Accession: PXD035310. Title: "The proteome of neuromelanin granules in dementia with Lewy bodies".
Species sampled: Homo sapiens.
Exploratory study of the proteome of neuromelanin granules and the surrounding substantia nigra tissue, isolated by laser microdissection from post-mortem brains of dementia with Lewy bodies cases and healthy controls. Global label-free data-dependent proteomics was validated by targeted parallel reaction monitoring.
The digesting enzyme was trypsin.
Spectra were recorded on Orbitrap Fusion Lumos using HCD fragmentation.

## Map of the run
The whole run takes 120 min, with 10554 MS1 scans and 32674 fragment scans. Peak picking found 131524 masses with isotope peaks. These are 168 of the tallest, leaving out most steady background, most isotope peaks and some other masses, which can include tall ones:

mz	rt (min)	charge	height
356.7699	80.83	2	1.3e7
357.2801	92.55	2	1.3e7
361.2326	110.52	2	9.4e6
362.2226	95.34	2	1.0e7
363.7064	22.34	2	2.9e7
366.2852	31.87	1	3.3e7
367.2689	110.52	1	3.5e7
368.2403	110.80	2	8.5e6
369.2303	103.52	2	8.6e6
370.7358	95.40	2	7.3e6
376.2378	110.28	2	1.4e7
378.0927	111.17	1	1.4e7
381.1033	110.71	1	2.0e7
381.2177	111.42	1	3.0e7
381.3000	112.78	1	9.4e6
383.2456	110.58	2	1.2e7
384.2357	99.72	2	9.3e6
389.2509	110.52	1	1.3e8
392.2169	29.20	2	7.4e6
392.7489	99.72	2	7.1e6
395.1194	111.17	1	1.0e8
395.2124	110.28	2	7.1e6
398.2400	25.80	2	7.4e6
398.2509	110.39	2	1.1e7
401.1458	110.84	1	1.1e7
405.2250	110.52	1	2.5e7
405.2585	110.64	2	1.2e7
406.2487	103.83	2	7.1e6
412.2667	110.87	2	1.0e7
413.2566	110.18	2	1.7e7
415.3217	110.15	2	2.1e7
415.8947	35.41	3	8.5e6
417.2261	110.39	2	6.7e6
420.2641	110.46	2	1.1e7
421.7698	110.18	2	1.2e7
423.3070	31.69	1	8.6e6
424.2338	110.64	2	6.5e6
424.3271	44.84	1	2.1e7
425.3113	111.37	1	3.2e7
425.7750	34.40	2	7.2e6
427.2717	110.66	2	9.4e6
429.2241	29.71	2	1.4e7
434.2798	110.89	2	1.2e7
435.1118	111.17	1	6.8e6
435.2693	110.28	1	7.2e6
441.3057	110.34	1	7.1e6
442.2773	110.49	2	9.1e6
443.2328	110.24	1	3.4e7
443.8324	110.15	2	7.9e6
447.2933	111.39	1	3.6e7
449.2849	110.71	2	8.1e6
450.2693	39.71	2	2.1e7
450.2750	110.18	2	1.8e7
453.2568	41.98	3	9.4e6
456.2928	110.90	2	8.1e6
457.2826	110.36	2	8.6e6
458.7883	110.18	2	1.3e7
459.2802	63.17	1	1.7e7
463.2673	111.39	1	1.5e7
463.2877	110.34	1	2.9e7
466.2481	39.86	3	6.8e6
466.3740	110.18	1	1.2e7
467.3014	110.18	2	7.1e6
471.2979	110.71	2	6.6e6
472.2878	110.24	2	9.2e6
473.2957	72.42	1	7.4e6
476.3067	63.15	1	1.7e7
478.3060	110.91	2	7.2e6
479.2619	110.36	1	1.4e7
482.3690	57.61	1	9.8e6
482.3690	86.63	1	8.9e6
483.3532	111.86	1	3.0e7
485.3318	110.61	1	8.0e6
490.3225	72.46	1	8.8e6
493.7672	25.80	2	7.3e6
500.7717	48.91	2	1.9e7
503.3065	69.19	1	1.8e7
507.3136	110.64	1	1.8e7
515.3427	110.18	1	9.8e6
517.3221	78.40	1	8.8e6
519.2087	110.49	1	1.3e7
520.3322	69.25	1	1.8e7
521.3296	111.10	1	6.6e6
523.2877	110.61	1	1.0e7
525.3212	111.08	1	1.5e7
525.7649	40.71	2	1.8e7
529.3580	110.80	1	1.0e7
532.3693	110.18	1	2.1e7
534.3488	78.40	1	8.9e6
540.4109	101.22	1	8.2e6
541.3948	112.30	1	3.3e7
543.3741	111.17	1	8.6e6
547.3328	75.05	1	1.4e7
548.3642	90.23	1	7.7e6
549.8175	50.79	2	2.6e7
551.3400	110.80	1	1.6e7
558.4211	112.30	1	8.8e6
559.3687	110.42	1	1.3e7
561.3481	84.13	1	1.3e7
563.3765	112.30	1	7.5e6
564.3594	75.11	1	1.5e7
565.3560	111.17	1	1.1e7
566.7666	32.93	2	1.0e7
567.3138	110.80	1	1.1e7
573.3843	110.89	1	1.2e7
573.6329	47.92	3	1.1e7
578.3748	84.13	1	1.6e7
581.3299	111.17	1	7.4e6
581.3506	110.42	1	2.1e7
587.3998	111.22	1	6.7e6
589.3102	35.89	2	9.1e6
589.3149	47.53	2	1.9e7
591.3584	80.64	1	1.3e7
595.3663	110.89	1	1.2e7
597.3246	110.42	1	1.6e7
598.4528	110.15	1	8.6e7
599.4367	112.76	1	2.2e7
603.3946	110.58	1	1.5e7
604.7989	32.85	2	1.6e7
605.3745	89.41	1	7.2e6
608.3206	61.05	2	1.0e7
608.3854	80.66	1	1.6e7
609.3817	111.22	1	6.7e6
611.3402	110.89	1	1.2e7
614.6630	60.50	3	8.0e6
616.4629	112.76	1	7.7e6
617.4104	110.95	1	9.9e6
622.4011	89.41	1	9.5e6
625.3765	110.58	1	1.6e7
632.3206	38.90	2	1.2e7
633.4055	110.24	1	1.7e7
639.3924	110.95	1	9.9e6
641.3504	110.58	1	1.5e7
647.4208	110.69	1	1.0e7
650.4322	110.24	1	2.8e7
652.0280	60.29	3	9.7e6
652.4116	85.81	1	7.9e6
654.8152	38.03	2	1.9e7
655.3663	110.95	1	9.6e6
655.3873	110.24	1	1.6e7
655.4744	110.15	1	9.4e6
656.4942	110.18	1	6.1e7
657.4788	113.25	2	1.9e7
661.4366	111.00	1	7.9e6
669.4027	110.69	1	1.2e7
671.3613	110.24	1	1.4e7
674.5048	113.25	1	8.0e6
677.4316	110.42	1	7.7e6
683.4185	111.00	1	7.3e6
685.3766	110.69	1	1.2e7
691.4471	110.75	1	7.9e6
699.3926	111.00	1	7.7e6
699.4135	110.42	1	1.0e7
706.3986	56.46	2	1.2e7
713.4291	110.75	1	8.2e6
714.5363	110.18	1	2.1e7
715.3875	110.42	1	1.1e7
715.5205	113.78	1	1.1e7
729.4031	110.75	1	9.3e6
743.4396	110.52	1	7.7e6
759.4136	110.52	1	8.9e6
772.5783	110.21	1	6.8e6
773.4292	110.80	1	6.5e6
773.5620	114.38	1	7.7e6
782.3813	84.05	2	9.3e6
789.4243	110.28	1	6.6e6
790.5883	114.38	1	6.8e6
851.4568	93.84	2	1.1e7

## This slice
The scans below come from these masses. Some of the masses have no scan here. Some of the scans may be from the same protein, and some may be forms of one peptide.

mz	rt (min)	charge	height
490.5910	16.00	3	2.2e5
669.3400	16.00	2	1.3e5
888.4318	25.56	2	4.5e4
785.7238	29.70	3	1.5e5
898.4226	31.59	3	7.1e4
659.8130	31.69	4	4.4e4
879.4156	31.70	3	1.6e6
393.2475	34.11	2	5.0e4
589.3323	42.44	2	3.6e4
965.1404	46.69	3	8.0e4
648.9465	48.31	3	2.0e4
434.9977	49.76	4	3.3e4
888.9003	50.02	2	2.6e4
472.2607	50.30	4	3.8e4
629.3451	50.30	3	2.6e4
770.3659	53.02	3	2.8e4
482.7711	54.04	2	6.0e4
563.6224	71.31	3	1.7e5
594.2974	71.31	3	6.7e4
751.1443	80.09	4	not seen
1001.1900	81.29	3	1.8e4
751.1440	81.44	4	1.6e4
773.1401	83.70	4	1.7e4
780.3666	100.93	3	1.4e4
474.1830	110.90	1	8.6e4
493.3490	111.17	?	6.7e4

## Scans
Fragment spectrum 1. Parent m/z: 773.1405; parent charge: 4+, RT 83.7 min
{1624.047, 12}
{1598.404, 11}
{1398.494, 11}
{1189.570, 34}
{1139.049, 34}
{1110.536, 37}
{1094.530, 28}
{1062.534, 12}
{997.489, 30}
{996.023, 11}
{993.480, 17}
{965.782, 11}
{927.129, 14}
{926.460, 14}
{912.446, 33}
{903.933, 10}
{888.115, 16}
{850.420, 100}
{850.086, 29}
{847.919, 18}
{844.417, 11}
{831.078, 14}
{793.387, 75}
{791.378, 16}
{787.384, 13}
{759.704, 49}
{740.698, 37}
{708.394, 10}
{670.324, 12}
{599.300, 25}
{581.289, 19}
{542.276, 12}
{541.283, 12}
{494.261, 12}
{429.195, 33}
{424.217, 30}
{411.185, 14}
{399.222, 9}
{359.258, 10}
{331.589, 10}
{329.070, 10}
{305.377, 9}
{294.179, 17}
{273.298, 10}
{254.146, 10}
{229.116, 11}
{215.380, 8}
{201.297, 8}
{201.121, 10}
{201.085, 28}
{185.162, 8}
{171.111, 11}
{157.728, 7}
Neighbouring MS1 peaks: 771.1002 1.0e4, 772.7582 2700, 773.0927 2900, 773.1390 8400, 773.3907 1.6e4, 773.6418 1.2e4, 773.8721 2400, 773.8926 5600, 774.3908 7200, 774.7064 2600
Assignment: EALDLGITGPEGIEISRPEELEAEATH[+57.0215]R
Assignment confidence: 0.35
Peak labels: 541.283 y4 | 670.324 y5 | 791.378 y13²⁺ | 847.919 y14²⁺ | 912.446 y15²⁺ | 997.489 y17²⁺ | 1110.536 y19²⁺ | 740.698 y19³⁺ | 1139.049 y20²⁺ | 759.704 y20³⁺ | 1189.570 y21²⁺ | 793.387 y21³⁺ | 831.078 y22³⁺ | 850.086 y23³⁺ | 201.085 b2 | 429.195 b4 | 542.276 b5 | 599.300 b6 | 1094.530 y9-H2O | 903.933 y15-NH3²⁺ | 411.185 b4-H2O | 581.289 b6-H2O | 171.111 internal LG | 201.121 internal IS | 229.116 internal LD | 399.222 internal LDLG

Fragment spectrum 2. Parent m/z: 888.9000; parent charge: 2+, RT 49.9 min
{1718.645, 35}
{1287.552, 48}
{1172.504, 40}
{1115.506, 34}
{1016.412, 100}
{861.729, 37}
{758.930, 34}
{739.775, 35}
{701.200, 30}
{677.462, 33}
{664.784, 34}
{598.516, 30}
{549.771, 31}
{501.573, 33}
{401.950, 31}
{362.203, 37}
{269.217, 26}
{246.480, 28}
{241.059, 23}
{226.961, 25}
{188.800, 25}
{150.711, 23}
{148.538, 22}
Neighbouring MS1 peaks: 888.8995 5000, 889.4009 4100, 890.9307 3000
Assignment: VVYENGVFM[+15.9949]C[+57.0215]AEGTGK
Assignment confidence: 0.90
Peak labels: 1016.412 y9 | 1115.506 y10 | 1172.504 y11 | 362.203 b3

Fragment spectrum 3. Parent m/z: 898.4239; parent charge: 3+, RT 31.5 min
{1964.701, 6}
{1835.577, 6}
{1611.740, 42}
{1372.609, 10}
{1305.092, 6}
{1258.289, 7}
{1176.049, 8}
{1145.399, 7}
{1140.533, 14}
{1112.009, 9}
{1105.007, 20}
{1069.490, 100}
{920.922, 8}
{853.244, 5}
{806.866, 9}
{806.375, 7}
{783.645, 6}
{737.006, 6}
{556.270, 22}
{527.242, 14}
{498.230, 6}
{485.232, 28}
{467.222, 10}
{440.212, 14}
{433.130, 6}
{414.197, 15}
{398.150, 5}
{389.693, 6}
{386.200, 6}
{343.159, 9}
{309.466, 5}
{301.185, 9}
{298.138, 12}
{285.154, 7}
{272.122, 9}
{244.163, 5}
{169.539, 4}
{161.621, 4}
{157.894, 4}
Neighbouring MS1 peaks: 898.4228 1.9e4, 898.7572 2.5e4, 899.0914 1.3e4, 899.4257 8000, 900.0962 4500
Assignment: AAEAAAAPAESAAPAAGEEPSK[+57.0215]EEGEPK
Assignment confidence: 0.10
Next best: AAEAAAAPAESAAPAAGEEPSKEE[+57.0215]GEPK [0.05]; AAEAAAAPAESAAPAAGEEPSKEEGE[+57.0215]PK [0.05]; AAEAAAAPAESAAPAAGEEPSKE[+57.0215]EGEPK [0.05]
Positional isomers that this scan does not fully resolve.
Peak labels (best match): 244.163 y2 | 1372.609 y12 | 1611.740 y15 | 806.375 y15²⁺ | 920.922 y18²⁺ | 1069.490 y21²⁺ | 1105.007 y22²⁺ | 1140.533 y23²⁺ | 1176.049 y24²⁺ | 272.122 b3 | 343.159 b4 | 414.197 b5 | 485.232 b6 | 556.270 b7 | 467.222 b6-H2O | 386.200 a5 | 285.154 internal AAAA | 298.138 internal PAE | 527.242 internal PAESAA

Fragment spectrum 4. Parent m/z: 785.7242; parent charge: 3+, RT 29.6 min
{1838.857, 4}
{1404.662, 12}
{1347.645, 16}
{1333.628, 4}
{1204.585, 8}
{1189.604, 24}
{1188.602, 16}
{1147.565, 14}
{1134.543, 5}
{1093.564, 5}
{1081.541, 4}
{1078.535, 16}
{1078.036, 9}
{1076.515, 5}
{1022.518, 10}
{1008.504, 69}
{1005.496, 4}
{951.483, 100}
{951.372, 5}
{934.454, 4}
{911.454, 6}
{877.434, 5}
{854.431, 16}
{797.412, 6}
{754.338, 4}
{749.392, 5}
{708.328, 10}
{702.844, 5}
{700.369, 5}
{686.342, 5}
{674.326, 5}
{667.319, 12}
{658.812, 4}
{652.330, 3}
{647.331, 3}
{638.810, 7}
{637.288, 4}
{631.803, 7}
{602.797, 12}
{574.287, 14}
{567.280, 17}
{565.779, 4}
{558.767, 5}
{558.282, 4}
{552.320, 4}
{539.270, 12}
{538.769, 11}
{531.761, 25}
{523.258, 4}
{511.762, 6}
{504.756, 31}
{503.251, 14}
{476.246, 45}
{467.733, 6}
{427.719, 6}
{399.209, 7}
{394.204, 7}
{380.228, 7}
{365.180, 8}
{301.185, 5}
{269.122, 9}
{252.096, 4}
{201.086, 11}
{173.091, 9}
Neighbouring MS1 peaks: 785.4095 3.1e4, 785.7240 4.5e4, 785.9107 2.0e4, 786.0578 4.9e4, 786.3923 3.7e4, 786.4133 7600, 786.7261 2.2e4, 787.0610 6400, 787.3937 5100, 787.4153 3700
Assignment: AEPPK[+57.0215]APEQEQAAPGPAAGGEAPK
Assignment confidence: 0.20
Next best: AEPPKAPE[+57.0215]QEQAAPGPAAGGEAPK [0.15]
Positional isomers that this scan does not fully resolve.
Peak labels (best match): 558.282 y6 | 700.369 y8 | 797.412 y9 | 399.209 y9²⁺ | 854.431 y10 | 427.719 y10²⁺ | 951.483 y11 | 476.246 y11²⁺ | 1022.518 y12 | 511.762 y12²⁺ | 1093.564 y13 | 1078.036 y22²⁺ | 201.086 b2 | 877.434 b8 | 1005.496 b9 | 503.251 b9²⁺ | 1134.543 b10 | 631.803 b11²⁺ | 1333.628 b12 | 667.319 b12²⁺ | 1404.662 b13 | 702.844 b13²⁺ | 934.454 y11-NH3 | 467.733 y11-NH3²⁺ | 1076.515 y13-NH3 | 538.769 y13-NH3²⁺ | 1204.585 y14-NH3 | 602.797 y14-NH3²⁺ | 558.767 b10-H2O²⁺ | 658.812 b12-NH3²⁺ | 173.091 a2 | 380.228 internal PPK[+57.0215] | 394.204 internal PGPAA | 539.270 y13-NH3²⁺ iso1 | 1078.535 y22²⁺ iso1

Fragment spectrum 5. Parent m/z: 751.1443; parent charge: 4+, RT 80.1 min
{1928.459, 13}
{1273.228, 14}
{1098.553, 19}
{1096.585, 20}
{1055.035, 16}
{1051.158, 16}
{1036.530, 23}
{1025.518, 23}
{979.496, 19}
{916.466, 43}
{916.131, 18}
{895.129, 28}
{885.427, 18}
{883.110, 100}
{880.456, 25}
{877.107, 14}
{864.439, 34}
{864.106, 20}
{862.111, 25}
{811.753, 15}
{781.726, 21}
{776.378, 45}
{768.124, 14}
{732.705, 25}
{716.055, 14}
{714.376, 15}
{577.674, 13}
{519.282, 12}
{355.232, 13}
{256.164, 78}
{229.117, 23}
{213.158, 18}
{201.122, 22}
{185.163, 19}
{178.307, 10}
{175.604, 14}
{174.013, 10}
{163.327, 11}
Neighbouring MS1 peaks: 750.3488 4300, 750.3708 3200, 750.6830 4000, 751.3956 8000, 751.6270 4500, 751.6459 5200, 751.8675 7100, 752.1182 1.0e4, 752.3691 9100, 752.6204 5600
Assignment: AALVGGTTM[+15.9949]IIGHVLPDK[+57.0215]ETSLVDAYEK
Assignment confidence: 0.15
Next best: AALVGGTTM[+15.9949]IIGHVLPD[+57.0215]KETSLVDAYEK [0.10]; AALVGGTTM[+15.9949]IIGHVLPDKE[+57.0215]TSLVDAYEK [0.10]
Positional isomers that this scan does not fully resolve.
Peak labels (best match): 1025.518 y9 | 776.378 y13²⁺ | 979.496 y17²⁺ | 864.106 y23³⁺ | 883.110 y24³⁺ | 916.131 y25³⁺ | 256.164 b3 | 355.232 b4 | 864.439 y23³⁺ iso1 | 916.466 y25³⁺ iso1

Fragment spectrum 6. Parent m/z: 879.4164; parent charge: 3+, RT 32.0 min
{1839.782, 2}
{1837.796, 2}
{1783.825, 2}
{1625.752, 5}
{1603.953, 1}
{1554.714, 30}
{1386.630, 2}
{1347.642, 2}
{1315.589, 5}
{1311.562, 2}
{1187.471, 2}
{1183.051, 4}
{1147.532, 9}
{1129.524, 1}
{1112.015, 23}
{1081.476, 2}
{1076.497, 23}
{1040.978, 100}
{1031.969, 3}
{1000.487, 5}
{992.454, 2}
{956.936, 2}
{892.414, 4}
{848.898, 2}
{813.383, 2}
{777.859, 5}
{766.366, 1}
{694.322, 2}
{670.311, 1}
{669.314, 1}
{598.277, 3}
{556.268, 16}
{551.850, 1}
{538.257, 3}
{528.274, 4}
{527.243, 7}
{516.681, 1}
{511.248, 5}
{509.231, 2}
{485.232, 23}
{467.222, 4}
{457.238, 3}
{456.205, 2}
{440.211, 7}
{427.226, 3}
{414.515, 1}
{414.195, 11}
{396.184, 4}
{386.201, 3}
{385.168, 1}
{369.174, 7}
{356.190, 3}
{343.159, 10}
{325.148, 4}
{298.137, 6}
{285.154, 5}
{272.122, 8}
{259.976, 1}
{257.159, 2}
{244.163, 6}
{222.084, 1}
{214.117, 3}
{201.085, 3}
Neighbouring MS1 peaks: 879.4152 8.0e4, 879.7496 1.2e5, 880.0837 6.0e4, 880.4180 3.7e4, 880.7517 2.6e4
Assignment: AAEAAAAPAESAAPAAGEEPSKEEGEPK
Assignment confidence: 0.99
Peak labels: 244.163 y2 | 1000.487 y9 | 1129.524 y10 | 1315.589 y12 | 1386.630 y13 | 1554.714 y15 | 777.859 y15²⁺ | 1625.752 y16 | 813.383 y16²⁺ | 848.898 y17²⁺ | 1783.825 y18 | 892.414 y18²⁺ | 956.936 y19²⁺ | 992.454 y20²⁺ | 1040.978 y21²⁺ | 1076.497 y22²⁺ | 1112.015 y23²⁺ | 1147.532 y24²⁺ | 1183.051 y25²⁺ | 272.122 b3 | 343.159 b4 | 414.195 b5 | 485.232 b6 | 556.268 b7 | 1031.969 y21-H2O²⁺ | 325.148 b4-H2O | 396.184 b5-H2O | 467.222 b6-H2O | 538.257 b7-H2O | 386.201 a5 | 457.238 a6 | 528.274 a7 | 201.085 internal AE | 214.117 internal AAA | 285.154 internal AAAA | 298.137 internal PAE | 369.174 internal APAE | 385.168 internal PAES | 456.205 internal PAESA | 527.243 internal PAESAA

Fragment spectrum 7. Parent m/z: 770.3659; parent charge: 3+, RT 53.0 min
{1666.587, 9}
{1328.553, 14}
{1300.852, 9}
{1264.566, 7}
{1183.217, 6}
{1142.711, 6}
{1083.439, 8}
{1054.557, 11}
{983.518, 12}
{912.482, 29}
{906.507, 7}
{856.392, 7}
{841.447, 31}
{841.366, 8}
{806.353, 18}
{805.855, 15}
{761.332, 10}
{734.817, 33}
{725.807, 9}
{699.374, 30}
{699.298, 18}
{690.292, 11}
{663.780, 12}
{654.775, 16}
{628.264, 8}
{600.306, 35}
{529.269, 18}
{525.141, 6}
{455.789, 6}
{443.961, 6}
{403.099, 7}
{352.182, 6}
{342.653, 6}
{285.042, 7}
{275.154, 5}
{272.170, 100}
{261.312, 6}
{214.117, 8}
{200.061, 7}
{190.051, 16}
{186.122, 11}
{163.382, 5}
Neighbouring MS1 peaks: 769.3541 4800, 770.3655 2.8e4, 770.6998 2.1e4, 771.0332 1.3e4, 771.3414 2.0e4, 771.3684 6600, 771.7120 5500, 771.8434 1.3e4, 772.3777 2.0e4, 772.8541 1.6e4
Assignment: [+42.0106]-M[+15.9949]EPSHKDAETAAAAAAVAAADPR
Assignment confidence: 0.90
Peak labels: 272.170 y2 | 529.269 y5 | 600.306 y6 | 699.374 y7 | 841.447 y9 | 912.482 y10 | 983.518 y11 | 1054.557 y12 | 190.051 b1 | 1083.439 b9 | 628.264 b11²⁺ | 663.780 b12²⁺ | 699.298 b13²⁺ | 734.817 b14²⁺ | 805.855 b16²⁺ | 654.775 b12-H2O²⁺ | 690.292 b13-H2O²⁺ | 725.807 b14-H2O²⁺ | 761.332 b15-H2O²⁺ | 214.117 internal AAA | 806.353 b16²⁺ iso1

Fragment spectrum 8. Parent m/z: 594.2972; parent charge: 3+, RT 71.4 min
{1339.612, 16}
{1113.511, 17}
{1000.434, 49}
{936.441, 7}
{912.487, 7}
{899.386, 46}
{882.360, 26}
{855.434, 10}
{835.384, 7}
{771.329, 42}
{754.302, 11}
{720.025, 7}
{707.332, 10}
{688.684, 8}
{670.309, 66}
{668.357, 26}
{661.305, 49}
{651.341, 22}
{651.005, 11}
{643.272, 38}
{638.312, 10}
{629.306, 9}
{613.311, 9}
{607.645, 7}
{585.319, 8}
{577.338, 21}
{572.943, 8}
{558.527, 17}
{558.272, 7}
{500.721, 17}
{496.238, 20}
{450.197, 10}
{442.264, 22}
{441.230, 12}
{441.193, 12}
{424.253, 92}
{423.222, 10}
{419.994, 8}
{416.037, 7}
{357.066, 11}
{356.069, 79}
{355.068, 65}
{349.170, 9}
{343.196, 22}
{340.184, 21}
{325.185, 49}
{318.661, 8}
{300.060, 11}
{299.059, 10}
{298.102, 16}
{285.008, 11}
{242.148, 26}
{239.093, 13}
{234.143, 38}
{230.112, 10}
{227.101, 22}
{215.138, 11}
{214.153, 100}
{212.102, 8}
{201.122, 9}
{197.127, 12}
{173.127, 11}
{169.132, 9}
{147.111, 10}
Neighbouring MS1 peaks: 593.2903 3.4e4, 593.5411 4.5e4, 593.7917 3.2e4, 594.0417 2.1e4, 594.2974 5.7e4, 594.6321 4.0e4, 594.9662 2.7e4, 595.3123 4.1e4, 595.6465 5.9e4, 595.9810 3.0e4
Assignment: [+57.0215]-ALTVPELTQQM[+15.9949]FDSK
Assignment confidence: 0.70
Peak labels: 147.111 y1 | 234.143 y2 | 349.170 y3 | 496.238 y4 | 643.272 y5 | 771.329 y6 | 899.386 y7 | 450.197 y7²⁺ | 1000.434 y8 | 500.721 y8²⁺ | 1113.511 y9 | 1339.612 y11 | 670.309 y11²⁺ | 242.148 b2 | 343.196 b3 | 442.264 b4 | 668.357 b6 | 707.332 y6-CH4SO | 754.302 y6-NH3 | 835.384 y7-CH4SO | 882.360 y7-NH3 | 441.193 y7-H2O²⁺ | 936.441 y8-CH4SO | 638.312 y11-CH4SO²⁺ | 661.305 y11-H2O²⁺ | 325.185 b3-H2O | 424.253 b4-H2O | 214.153 a2 | 169.132 internal VP-CO | 173.127 internal TV-CO | 197.127 internal VP | 201.122 internal TV | 212.102 internal TQ-H2O | 215.138 internal LT | 227.101 internal PE | 230.112 internal TQ | 340.184 internal PEL | 441.230 internal PELT

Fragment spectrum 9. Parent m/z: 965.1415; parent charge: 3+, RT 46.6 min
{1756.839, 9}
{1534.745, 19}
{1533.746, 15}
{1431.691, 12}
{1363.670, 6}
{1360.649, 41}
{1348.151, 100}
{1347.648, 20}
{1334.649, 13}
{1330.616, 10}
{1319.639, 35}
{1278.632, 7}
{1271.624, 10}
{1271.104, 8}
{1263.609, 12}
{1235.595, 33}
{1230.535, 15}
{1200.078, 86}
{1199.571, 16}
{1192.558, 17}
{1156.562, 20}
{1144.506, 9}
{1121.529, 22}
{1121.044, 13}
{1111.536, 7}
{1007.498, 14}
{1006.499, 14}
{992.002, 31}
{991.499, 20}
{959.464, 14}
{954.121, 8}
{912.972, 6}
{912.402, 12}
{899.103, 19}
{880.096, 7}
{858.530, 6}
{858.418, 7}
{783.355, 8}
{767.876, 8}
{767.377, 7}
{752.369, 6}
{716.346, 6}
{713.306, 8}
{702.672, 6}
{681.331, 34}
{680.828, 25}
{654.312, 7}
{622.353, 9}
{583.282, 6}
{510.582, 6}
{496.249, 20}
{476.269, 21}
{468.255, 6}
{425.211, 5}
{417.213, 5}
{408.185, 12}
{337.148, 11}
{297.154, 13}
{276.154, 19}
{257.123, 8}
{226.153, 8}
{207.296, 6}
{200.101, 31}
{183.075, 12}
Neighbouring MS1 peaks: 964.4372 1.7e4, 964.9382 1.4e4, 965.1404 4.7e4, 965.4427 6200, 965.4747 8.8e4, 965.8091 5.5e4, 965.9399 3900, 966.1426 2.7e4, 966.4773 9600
Assignment: AQGPAASAEEPKPVEAPAAN[+0.9840]SDQTVTVKE
Assignment confidence: 0.95
Peak labels: 276.154 y2 | 476.269 y4 | 1006.499 y9 | 1121.529 y10 | 1192.558 y11 | 1263.609 y12 | 1360.649 y13 | 680.828 y13²⁺ | 1431.691 y14 | 716.346 y14²⁺ | 1756.839 y17 | 991.499 y19²⁺ | 1199.571 y23²⁺ | 1347.648 y27²⁺ | 200.101 b2 | 257.123 b3 | 425.211 b5 | 496.249 b6 | 583.282 b7 | 654.312 b8 | 783.355 b9 | 912.402 b10 | 1533.746 b16 | 767.377 b16²⁺ | 1111.536 y21-H2O²⁺ | 183.075 b2-NH3 | 337.148 b4-NH3 | 408.185 b5-NH3 | 468.255 a6 | 959.464 parent-NH3³⁺ | 226.153 internal PK | 297.154 internal GPAA | 622.353 internal PKPVEA | 681.331 y13²⁺ iso1 | 767.876 b16²⁺ iso1 | 992.002 y19²⁺ iso1 | 1007.498 y9 iso1 | 1534.745 b16 iso1

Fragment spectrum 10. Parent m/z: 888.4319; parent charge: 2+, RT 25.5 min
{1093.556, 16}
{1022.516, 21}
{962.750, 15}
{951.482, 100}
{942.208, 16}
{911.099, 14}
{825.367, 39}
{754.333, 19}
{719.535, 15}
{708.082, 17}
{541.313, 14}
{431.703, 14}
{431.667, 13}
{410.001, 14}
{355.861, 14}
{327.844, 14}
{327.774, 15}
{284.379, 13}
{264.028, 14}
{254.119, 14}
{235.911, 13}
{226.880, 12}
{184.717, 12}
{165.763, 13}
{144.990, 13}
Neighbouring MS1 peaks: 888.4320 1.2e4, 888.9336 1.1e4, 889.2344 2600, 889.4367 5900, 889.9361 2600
Assignment: APEQEQAAPGPAAGGEAPK
Assignment confidence: 0.60
Peak labels: 951.482 y11 | 1022.516 y12 | 1093.556 y13 | 754.333 b7 | 825.367 b8

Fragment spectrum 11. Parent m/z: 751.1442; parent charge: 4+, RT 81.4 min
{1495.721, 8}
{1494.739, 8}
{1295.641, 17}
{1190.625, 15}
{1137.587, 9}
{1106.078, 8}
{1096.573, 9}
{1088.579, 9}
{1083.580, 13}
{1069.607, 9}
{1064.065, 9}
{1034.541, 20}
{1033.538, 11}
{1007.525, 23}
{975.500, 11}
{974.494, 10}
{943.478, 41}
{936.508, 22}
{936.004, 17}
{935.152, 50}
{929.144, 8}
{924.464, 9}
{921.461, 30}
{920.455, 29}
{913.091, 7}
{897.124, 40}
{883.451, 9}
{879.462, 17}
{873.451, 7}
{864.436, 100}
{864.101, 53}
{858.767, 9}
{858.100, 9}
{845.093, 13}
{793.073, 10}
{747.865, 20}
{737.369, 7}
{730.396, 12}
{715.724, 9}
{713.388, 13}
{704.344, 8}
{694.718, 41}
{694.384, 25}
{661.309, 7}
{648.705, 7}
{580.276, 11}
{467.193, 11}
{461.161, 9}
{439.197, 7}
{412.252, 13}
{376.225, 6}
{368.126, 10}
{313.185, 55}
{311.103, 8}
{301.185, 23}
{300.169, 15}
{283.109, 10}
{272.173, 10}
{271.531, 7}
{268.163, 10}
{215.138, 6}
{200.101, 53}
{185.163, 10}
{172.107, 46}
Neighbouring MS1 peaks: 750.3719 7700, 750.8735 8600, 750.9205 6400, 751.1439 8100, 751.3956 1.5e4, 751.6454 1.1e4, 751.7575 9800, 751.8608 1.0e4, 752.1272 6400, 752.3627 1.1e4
Assignment: [+57.0215]-AALVGGTTM[+15.9949]IIGHVLPDKETSLVDAYEK
Assignment confidence: 0.35
Peak labels: 924.464 y8 | 1494.739 y13 | 747.865 y13²⁺ | 1007.525 y18²⁺ | 1064.065 y19²⁺ | 1137.587 y20²⁺ | 845.093 y23³⁺ | 1295.641 y24²⁺ | 864.101 y24³⁺ | 897.124 y25³⁺ | 200.101 b2 | 313.185 b3 | 412.252 b4 | 1083.580 b11-H2O | 172.107 a2 | 864.436 y24³⁺ iso1

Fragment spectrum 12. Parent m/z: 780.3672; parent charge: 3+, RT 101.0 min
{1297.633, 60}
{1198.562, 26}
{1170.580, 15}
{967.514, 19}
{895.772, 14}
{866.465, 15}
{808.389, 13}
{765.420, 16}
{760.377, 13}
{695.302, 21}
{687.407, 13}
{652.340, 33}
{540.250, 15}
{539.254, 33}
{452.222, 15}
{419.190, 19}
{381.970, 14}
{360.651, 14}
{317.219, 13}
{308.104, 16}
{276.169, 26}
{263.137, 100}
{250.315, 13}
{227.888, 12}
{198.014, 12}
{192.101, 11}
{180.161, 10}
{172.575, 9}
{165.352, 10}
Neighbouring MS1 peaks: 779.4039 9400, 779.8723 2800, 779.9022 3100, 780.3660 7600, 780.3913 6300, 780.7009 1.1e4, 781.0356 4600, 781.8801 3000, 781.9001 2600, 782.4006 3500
Assignment: [+57.0215]-VFDFELSSQDM[+15.9949]TTLLSYNR
Assignment confidence: 0.70
Peak labels: 452.222 y3 | 539.254 y4 | 652.340 y5 | 765.420 y6 | 866.465 y7 | 967.514 y8 | 419.190 b3 | 695.302 b5 | 808.389 b6 | 276.169 a2

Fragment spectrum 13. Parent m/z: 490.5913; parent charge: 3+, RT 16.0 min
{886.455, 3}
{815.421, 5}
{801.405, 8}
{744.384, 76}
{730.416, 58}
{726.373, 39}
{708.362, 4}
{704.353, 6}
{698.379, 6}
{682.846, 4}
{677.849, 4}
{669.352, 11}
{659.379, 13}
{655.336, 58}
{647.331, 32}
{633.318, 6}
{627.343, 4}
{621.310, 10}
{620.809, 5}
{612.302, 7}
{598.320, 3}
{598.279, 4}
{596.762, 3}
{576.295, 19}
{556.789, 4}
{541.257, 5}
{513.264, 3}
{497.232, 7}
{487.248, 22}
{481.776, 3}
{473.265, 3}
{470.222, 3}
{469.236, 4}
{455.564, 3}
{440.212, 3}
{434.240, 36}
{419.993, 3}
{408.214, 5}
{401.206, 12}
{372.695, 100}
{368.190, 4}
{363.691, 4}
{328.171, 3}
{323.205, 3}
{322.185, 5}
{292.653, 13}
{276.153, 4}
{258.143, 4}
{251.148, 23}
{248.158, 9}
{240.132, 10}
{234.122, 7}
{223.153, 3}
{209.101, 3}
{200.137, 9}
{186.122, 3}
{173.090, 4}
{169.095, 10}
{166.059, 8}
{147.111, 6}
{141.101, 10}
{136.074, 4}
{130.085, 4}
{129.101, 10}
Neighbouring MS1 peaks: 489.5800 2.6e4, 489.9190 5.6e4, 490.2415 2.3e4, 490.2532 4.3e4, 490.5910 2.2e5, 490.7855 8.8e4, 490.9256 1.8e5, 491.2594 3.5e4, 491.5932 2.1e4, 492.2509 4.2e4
Assignment: [+57.0215]-KTEAPAAPAAQETK
Assignment confidence: 0.55
Next best: K[+57.0215]TEAPAAPAAQETK [0.15]
Positional isomers that this scan does not fully resolve.
Peak labels (best match): 147.111 y1 | 248.158 y2 | 576.295 y5 | 647.331 y6 | 744.384 y7 | 372.695 y7²⁺ | 815.421 y8 | 408.214 y8²⁺ | 886.455 y9 | 186.122 b1 | 487.248 b4 | 292.653 b5²⁺ | 655.336 b6 | 328.171 b6²⁺ | 726.373 b7 | 363.691 b7²⁺ | 129.101 y1-H2O | 130.085 y1-NH3 | 469.236 b4-H2O | 470.222 b4-NH3 | 708.362 b7-H2O | 627.343 a6 | 698.379 a7 | 141.101 internal AP-CO | 169.095 internal AP | 240.132 internal APA | 368.190 internal PAAQ | 497.232 internal PAAQE | 598.279 internal PAAQET

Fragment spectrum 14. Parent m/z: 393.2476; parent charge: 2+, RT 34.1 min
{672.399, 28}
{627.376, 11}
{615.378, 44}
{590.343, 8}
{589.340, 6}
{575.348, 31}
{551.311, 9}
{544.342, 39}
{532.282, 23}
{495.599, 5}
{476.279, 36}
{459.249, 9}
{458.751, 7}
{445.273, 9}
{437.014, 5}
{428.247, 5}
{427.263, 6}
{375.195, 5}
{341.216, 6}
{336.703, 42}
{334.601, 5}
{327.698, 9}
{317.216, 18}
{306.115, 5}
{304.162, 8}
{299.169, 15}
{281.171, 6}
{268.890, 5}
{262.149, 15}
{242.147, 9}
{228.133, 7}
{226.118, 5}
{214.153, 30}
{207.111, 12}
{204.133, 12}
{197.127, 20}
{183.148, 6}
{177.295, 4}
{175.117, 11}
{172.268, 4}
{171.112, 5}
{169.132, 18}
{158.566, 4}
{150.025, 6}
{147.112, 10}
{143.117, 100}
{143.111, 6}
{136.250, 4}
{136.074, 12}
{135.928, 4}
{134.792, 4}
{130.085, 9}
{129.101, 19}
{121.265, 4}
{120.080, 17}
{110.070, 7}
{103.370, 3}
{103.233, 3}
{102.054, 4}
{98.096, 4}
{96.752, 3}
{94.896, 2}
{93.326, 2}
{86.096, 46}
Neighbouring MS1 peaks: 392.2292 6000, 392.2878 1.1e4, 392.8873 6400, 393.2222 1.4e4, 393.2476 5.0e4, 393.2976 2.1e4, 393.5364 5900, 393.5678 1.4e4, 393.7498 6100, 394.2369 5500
Assignment: [+57.0215]-LAVQIGK
Assignment confidence: 0.70
Peak labels: 147.112 y1 | 204.133 y2 | 317.216 y3 | 445.273 y4 | 544.342 y5 | 615.378 y6 | 171.112 b1 | 242.147 b2 | 341.216 b3 | 129.101 y1-H2O | 130.085 y1-NH3 | 427.263 y4-H2O | 428.247 y4-NH3 | 143.117 a1 | 214.153 a2 | 228.133 internal VQ | 299.169 internal AVQ | 86.096 L/I immonium

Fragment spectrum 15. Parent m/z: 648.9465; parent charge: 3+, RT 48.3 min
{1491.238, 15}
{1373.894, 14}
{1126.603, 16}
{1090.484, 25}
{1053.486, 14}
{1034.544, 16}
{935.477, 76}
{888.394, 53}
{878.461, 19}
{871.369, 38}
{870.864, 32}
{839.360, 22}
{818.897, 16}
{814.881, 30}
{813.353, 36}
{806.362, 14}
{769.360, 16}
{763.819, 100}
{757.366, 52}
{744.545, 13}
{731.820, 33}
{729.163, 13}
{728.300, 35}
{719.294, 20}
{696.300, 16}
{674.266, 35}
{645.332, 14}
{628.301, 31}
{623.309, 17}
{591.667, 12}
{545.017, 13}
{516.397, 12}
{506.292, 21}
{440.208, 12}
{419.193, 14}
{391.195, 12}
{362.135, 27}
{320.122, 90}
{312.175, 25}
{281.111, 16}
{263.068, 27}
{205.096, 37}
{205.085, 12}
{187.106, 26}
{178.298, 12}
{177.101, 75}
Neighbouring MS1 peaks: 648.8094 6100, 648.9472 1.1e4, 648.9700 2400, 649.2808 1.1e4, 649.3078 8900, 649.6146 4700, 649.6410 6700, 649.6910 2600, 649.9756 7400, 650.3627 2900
Assignment: GFDVASM[+15.9949]M[+15.9949]SVTLSC[+57.0215]DHR
Assignment confidence: 0.90
Peak labels: 312.175 y2 | 674.266 y5 | 888.394 y7 | 728.300 y12²⁺ | 763.819 y13²⁺ | 813.353 y14²⁺ | 870.864 y15²⁺ | 205.096 b2 | 320.122 b3 | 419.193 b4 | 871.369 y7-NH3 | 696.300 y12-CH4SO²⁺ | 719.294 y12-H2O²⁺ | 731.820 y13-CH4SO²⁺ | 177.101 a2 | 391.195 a4 | 187.106 internal SV
Probably co-isolated: M[+15.9949]DVGGLSDPYVK, charge 2, m/z 648.81; its peaks: 263.068 b2 | 362.135 b3 | 506.292 y4 | 878.461 y8 | 935.477 y9 | 1034.544 y10

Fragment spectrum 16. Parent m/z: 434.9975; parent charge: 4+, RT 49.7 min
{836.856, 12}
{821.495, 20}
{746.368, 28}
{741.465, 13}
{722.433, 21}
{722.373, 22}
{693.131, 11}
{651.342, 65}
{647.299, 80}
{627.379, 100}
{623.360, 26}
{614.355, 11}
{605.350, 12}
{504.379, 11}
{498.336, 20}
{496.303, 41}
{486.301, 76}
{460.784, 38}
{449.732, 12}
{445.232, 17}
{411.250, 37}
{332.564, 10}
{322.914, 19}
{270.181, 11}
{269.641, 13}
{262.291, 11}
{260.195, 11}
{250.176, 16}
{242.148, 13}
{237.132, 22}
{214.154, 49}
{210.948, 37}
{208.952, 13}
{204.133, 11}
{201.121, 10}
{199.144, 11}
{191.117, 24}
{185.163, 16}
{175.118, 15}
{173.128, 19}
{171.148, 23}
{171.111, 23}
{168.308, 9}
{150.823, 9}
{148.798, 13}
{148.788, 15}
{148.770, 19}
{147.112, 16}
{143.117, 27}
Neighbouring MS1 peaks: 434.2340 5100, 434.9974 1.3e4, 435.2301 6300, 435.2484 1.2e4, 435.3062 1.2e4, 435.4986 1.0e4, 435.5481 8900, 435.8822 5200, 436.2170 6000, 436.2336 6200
Assignment: TPYLGDVAVVVHPGK[+57.0215]K
Assignment confidence: 0.60
Next best: TPYLGDVAVVVHPGKK[+57.0215] [0.10]
Positional isomers that this scan does not fully resolve.
Peak labels (best match): 147.112 y1 | 486.301 y4 | 623.360 y5 | 722.433 y6 | 821.495 y7 | 411.250 y7²⁺ | 460.784 y8²⁺ | 496.303 y9²⁺ | 647.299 b6 | 746.368 b7 | 171.111 a2 | 270.181 internal VAV

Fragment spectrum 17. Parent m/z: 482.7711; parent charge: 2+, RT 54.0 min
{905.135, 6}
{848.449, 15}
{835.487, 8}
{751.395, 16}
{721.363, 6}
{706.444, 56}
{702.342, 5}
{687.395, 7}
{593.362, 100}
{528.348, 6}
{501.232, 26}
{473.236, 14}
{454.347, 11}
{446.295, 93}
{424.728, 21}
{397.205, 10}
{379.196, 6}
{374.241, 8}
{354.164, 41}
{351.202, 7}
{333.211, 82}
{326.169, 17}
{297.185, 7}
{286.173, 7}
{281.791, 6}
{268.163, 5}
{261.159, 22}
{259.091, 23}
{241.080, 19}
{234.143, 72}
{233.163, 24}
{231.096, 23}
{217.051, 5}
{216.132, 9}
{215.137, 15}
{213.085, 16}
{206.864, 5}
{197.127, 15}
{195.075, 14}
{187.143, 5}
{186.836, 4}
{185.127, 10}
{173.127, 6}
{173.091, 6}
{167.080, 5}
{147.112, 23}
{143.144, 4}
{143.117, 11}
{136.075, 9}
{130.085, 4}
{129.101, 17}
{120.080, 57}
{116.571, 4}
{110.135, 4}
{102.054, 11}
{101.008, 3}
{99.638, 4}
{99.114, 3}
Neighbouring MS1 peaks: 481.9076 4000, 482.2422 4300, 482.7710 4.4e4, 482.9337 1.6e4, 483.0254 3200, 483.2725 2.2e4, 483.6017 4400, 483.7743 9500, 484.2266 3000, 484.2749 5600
Assignment: EELFIVSK
Assignment confidence: 0.99
Peak labels: 147.112 y1 | 234.143 y2 | 333.211 y3 | 446.295 y4 | 593.362 y5 | 297.185 y5²⁺ | 706.444 y6 | 835.487 y7 | 259.091 b2 | 129.101 y1-H2O | 130.085 y1-NH3 | 216.132 y2-H2O | 215.137 y4-NH3²⁺ | 241.080 b2-H2O | 354.164 b3-H2O | 501.232 b4-H2O | 102.054 a1 | 231.096 a2 | 233.163 internal LF-CO | 261.159 internal LF | 374.241 internal LFI | 120.080 F immonium

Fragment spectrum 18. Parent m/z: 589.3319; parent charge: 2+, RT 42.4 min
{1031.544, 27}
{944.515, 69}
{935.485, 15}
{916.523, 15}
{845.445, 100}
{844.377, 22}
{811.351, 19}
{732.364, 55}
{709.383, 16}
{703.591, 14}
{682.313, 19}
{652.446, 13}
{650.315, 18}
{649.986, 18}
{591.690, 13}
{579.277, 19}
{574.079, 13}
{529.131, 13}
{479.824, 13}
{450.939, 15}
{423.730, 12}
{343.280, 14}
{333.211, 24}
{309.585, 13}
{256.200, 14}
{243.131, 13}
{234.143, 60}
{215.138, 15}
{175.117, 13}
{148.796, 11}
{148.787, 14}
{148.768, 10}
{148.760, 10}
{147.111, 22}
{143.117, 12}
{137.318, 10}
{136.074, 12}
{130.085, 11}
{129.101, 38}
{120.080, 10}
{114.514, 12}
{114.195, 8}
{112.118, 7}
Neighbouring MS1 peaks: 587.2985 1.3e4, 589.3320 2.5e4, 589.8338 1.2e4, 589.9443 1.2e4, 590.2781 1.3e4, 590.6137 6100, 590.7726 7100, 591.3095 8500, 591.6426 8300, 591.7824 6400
Assignment: [+57.0215]-REELFIVSK
Assignment confidence: 0.45
Next best: RE[+57.0215]ELFIVSK [0.10]; REE[+57.0215]LFIVSK [0.10]
Positional isomers that this scan does not fully resolve.
Peak labels (best match): 147.111 y1 | 234.143 y2 | 333.211 y3 | 732.364 b5 | 845.445 b6 | 944.515 b7 | 1031.544 b8 | 129.101 y1-H2O | 130.085 y1-NH3 | 215.138 y4-NH3²⁺ | 916.523 a7 | 243.131 internal EL | 120.080 F immonium

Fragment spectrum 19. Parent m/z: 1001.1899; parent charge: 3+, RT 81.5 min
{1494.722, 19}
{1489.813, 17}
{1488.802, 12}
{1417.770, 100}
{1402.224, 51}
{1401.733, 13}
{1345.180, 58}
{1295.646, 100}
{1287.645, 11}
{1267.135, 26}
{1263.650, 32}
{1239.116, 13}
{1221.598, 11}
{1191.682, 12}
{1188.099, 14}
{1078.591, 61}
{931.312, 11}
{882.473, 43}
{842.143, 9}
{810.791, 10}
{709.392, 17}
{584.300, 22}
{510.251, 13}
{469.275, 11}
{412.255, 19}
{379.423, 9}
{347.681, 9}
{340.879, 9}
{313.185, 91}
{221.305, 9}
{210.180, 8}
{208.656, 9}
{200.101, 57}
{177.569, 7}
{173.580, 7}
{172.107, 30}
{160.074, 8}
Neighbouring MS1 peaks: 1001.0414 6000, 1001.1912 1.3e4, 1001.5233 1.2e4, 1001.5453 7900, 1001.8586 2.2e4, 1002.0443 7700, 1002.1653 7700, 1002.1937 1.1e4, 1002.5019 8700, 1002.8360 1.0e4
Assignment: [+57.0215]-AALVGGTTM[+15.9949]IIGHVLPDKETSLVDAYEK
Assignment confidence: 0.35
Peak labels: 510.251 y4 | 1494.722 y13 | 1188.099 y21²⁺ | 1267.135 y23²⁺ | 1295.646 y24²⁺ | 1345.180 y25²⁺ | 1401.733 y26²⁺ | 200.101 b2 | 313.185 b3 | 412.255 b4 | 469.275 b5 | 1263.650 y24-CH4SO²⁺ | 1489.813 b15-H2O | 172.107 a2

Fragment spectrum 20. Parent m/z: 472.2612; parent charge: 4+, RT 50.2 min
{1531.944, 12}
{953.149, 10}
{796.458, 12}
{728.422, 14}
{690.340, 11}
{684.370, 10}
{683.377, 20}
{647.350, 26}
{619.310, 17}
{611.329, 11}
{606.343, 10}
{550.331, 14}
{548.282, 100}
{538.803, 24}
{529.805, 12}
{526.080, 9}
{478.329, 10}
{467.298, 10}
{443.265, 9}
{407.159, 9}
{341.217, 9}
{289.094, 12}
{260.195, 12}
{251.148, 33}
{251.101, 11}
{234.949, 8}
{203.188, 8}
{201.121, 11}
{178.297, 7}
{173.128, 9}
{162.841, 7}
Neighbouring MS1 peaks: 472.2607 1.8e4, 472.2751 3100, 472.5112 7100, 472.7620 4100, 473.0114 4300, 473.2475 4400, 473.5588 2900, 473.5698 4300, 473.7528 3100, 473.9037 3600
Assignment: LHSLVKPSVDYVC[+57.0215]QLK
Assignment confidence: 0.90
Peak labels: 260.195 y2 | 548.282 y4 | 647.350 y5 | 251.148 b2 | 550.331 b5 | 538.803 b10²⁺ | 529.805 b10-H2O²⁺ | 611.329 b11-H2O²⁺ | 173.128 internal SL-CO | 201.121 internal SL | 289.094 internal C[+57.0215]Q

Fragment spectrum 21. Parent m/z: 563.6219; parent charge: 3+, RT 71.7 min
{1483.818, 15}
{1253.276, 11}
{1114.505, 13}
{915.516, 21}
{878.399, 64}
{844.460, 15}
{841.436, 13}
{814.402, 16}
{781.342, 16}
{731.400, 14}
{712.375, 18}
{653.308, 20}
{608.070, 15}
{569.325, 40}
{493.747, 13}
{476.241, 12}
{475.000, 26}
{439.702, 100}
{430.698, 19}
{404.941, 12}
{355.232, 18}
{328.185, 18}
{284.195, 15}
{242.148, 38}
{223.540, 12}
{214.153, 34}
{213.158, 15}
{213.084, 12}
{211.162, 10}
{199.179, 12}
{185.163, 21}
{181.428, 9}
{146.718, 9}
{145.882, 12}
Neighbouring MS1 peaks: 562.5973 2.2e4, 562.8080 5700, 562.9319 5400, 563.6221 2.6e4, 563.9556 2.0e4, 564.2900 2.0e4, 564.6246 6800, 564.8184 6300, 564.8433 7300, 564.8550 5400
Assignment: [+57.0215]-AILVDLEPGTM[+15.9949]DSVR
Assignment confidence: 0.40
Peak labels: 476.241 y4 | 781.342 y7 | 878.399 y8 | 439.702 y8²⁺ | 242.148 b2 | 355.232 b3 | 569.325 b5 | 814.402 y8-CH4SO | 430.698 y8-H2O²⁺ | 214.153 a2 | 185.163 internal LV-CO | 213.158 internal LV | 328.185 internal LVD

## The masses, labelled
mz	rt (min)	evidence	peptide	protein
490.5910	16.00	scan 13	[+57.0215]-KTEAPAAPAAQETK (uncertain)	BASP1, if the peptide is right
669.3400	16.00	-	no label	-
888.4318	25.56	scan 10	APEQEQAAPGPAAGGEAPK (uncertain)	BASP1, if the peptide is right
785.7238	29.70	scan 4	AEPPK[+57.0215]APEQEQAAPGPAAGGEAPK (only a guess)	BASP1, if the peptide is right
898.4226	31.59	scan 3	AAEAAAAPAESAAPAAGEEPSK[+57.0215]EEGEPK (only a guess)	BASP1, if the peptide is right
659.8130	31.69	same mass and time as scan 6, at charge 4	AAEAAAAPAESAAPAAGEEPSKEEGEPK	BASP1
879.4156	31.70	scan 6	AAEAAAAPAESAAPAAGEEPSKEEGEPK	BASP1
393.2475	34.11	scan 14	[+57.0215]-LAVQIGK (uncertain)	ATP2B2 (or a close relative), if the peptide is right
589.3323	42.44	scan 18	[+57.0215]-REELFIVSK (only a guess)	AKR1B1, if the peptide is right
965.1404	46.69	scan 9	AQGPAASAEEPKPVEAPAAN[+0.9840]SDQTVTVKE	BASP1
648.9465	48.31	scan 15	GFDVASM[+15.9949]M[+15.9949]SVTLSC[+57.0215]DHR	DLAT
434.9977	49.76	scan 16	TPYLGDVAVVVHPGK[+57.0215]K (uncertain)	DPYSL5, if the peptide is right
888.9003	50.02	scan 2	VVYENGVFM[+15.9949]C[+57.0215]AEGTGK	DPYSL5
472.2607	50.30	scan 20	LHSLVKPSVDYVC[+57.0215]QLK	LANCL1
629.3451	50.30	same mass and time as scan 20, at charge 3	LHSLVKPSVDYVC[+57.0215]QLK	LANCL1
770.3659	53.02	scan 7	[+42.0106]-M[+15.9949]EPSHKDAETAAAAAAVAAADPR	STUM
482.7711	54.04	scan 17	EELFIVSK	AKR1B1
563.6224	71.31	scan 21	[+57.0215]-AILVDLEPGTM[+15.9949]DSVR (only a guess)	TUBB2A (or a close relative), if the peptide is right
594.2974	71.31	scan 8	[+57.0215]-ALTVPELTQQM[+15.9949]FDSK (uncertain)	TUBB2A (or a close relative), if the peptide is right
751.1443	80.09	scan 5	AALVGGTTM[+15.9949]IIGHVLPDK[+57.0215]ETSLVDAYEK (only a guess)	DPYSL5, if the peptide is right
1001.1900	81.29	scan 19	[+57.0215]-AALVGGTTM[+15.9949]IIGHVLPDKETSLVDAYEK (only a guess)	DPYSL5, if the peptide is right
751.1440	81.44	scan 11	[+57.0215]-AALVGGTTM[+15.9949]IIGHVLPDKETSLVDAYEK (only a guess)	DPYSL5, if the peptide is right
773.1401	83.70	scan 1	EALDLGITGPEGIEISRPEELEAEATH[+57.0215]R (only a guess)	DPYSL5, if the peptide is right
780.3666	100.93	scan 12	[+57.0215]-VFDFELSSQDM[+15.9949]TTLLSYNR (uncertain)	AKR1B1, if the peptide is right
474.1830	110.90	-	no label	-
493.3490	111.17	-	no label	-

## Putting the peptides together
- Scans 6 and 9: 2 peptides of Brain acid soluble protein 1 (BASP1, P80723). These scans cover residues 122-149 and 199-227 of its 227 residues. Scans 3, 4, 10 and 13 may belong here too.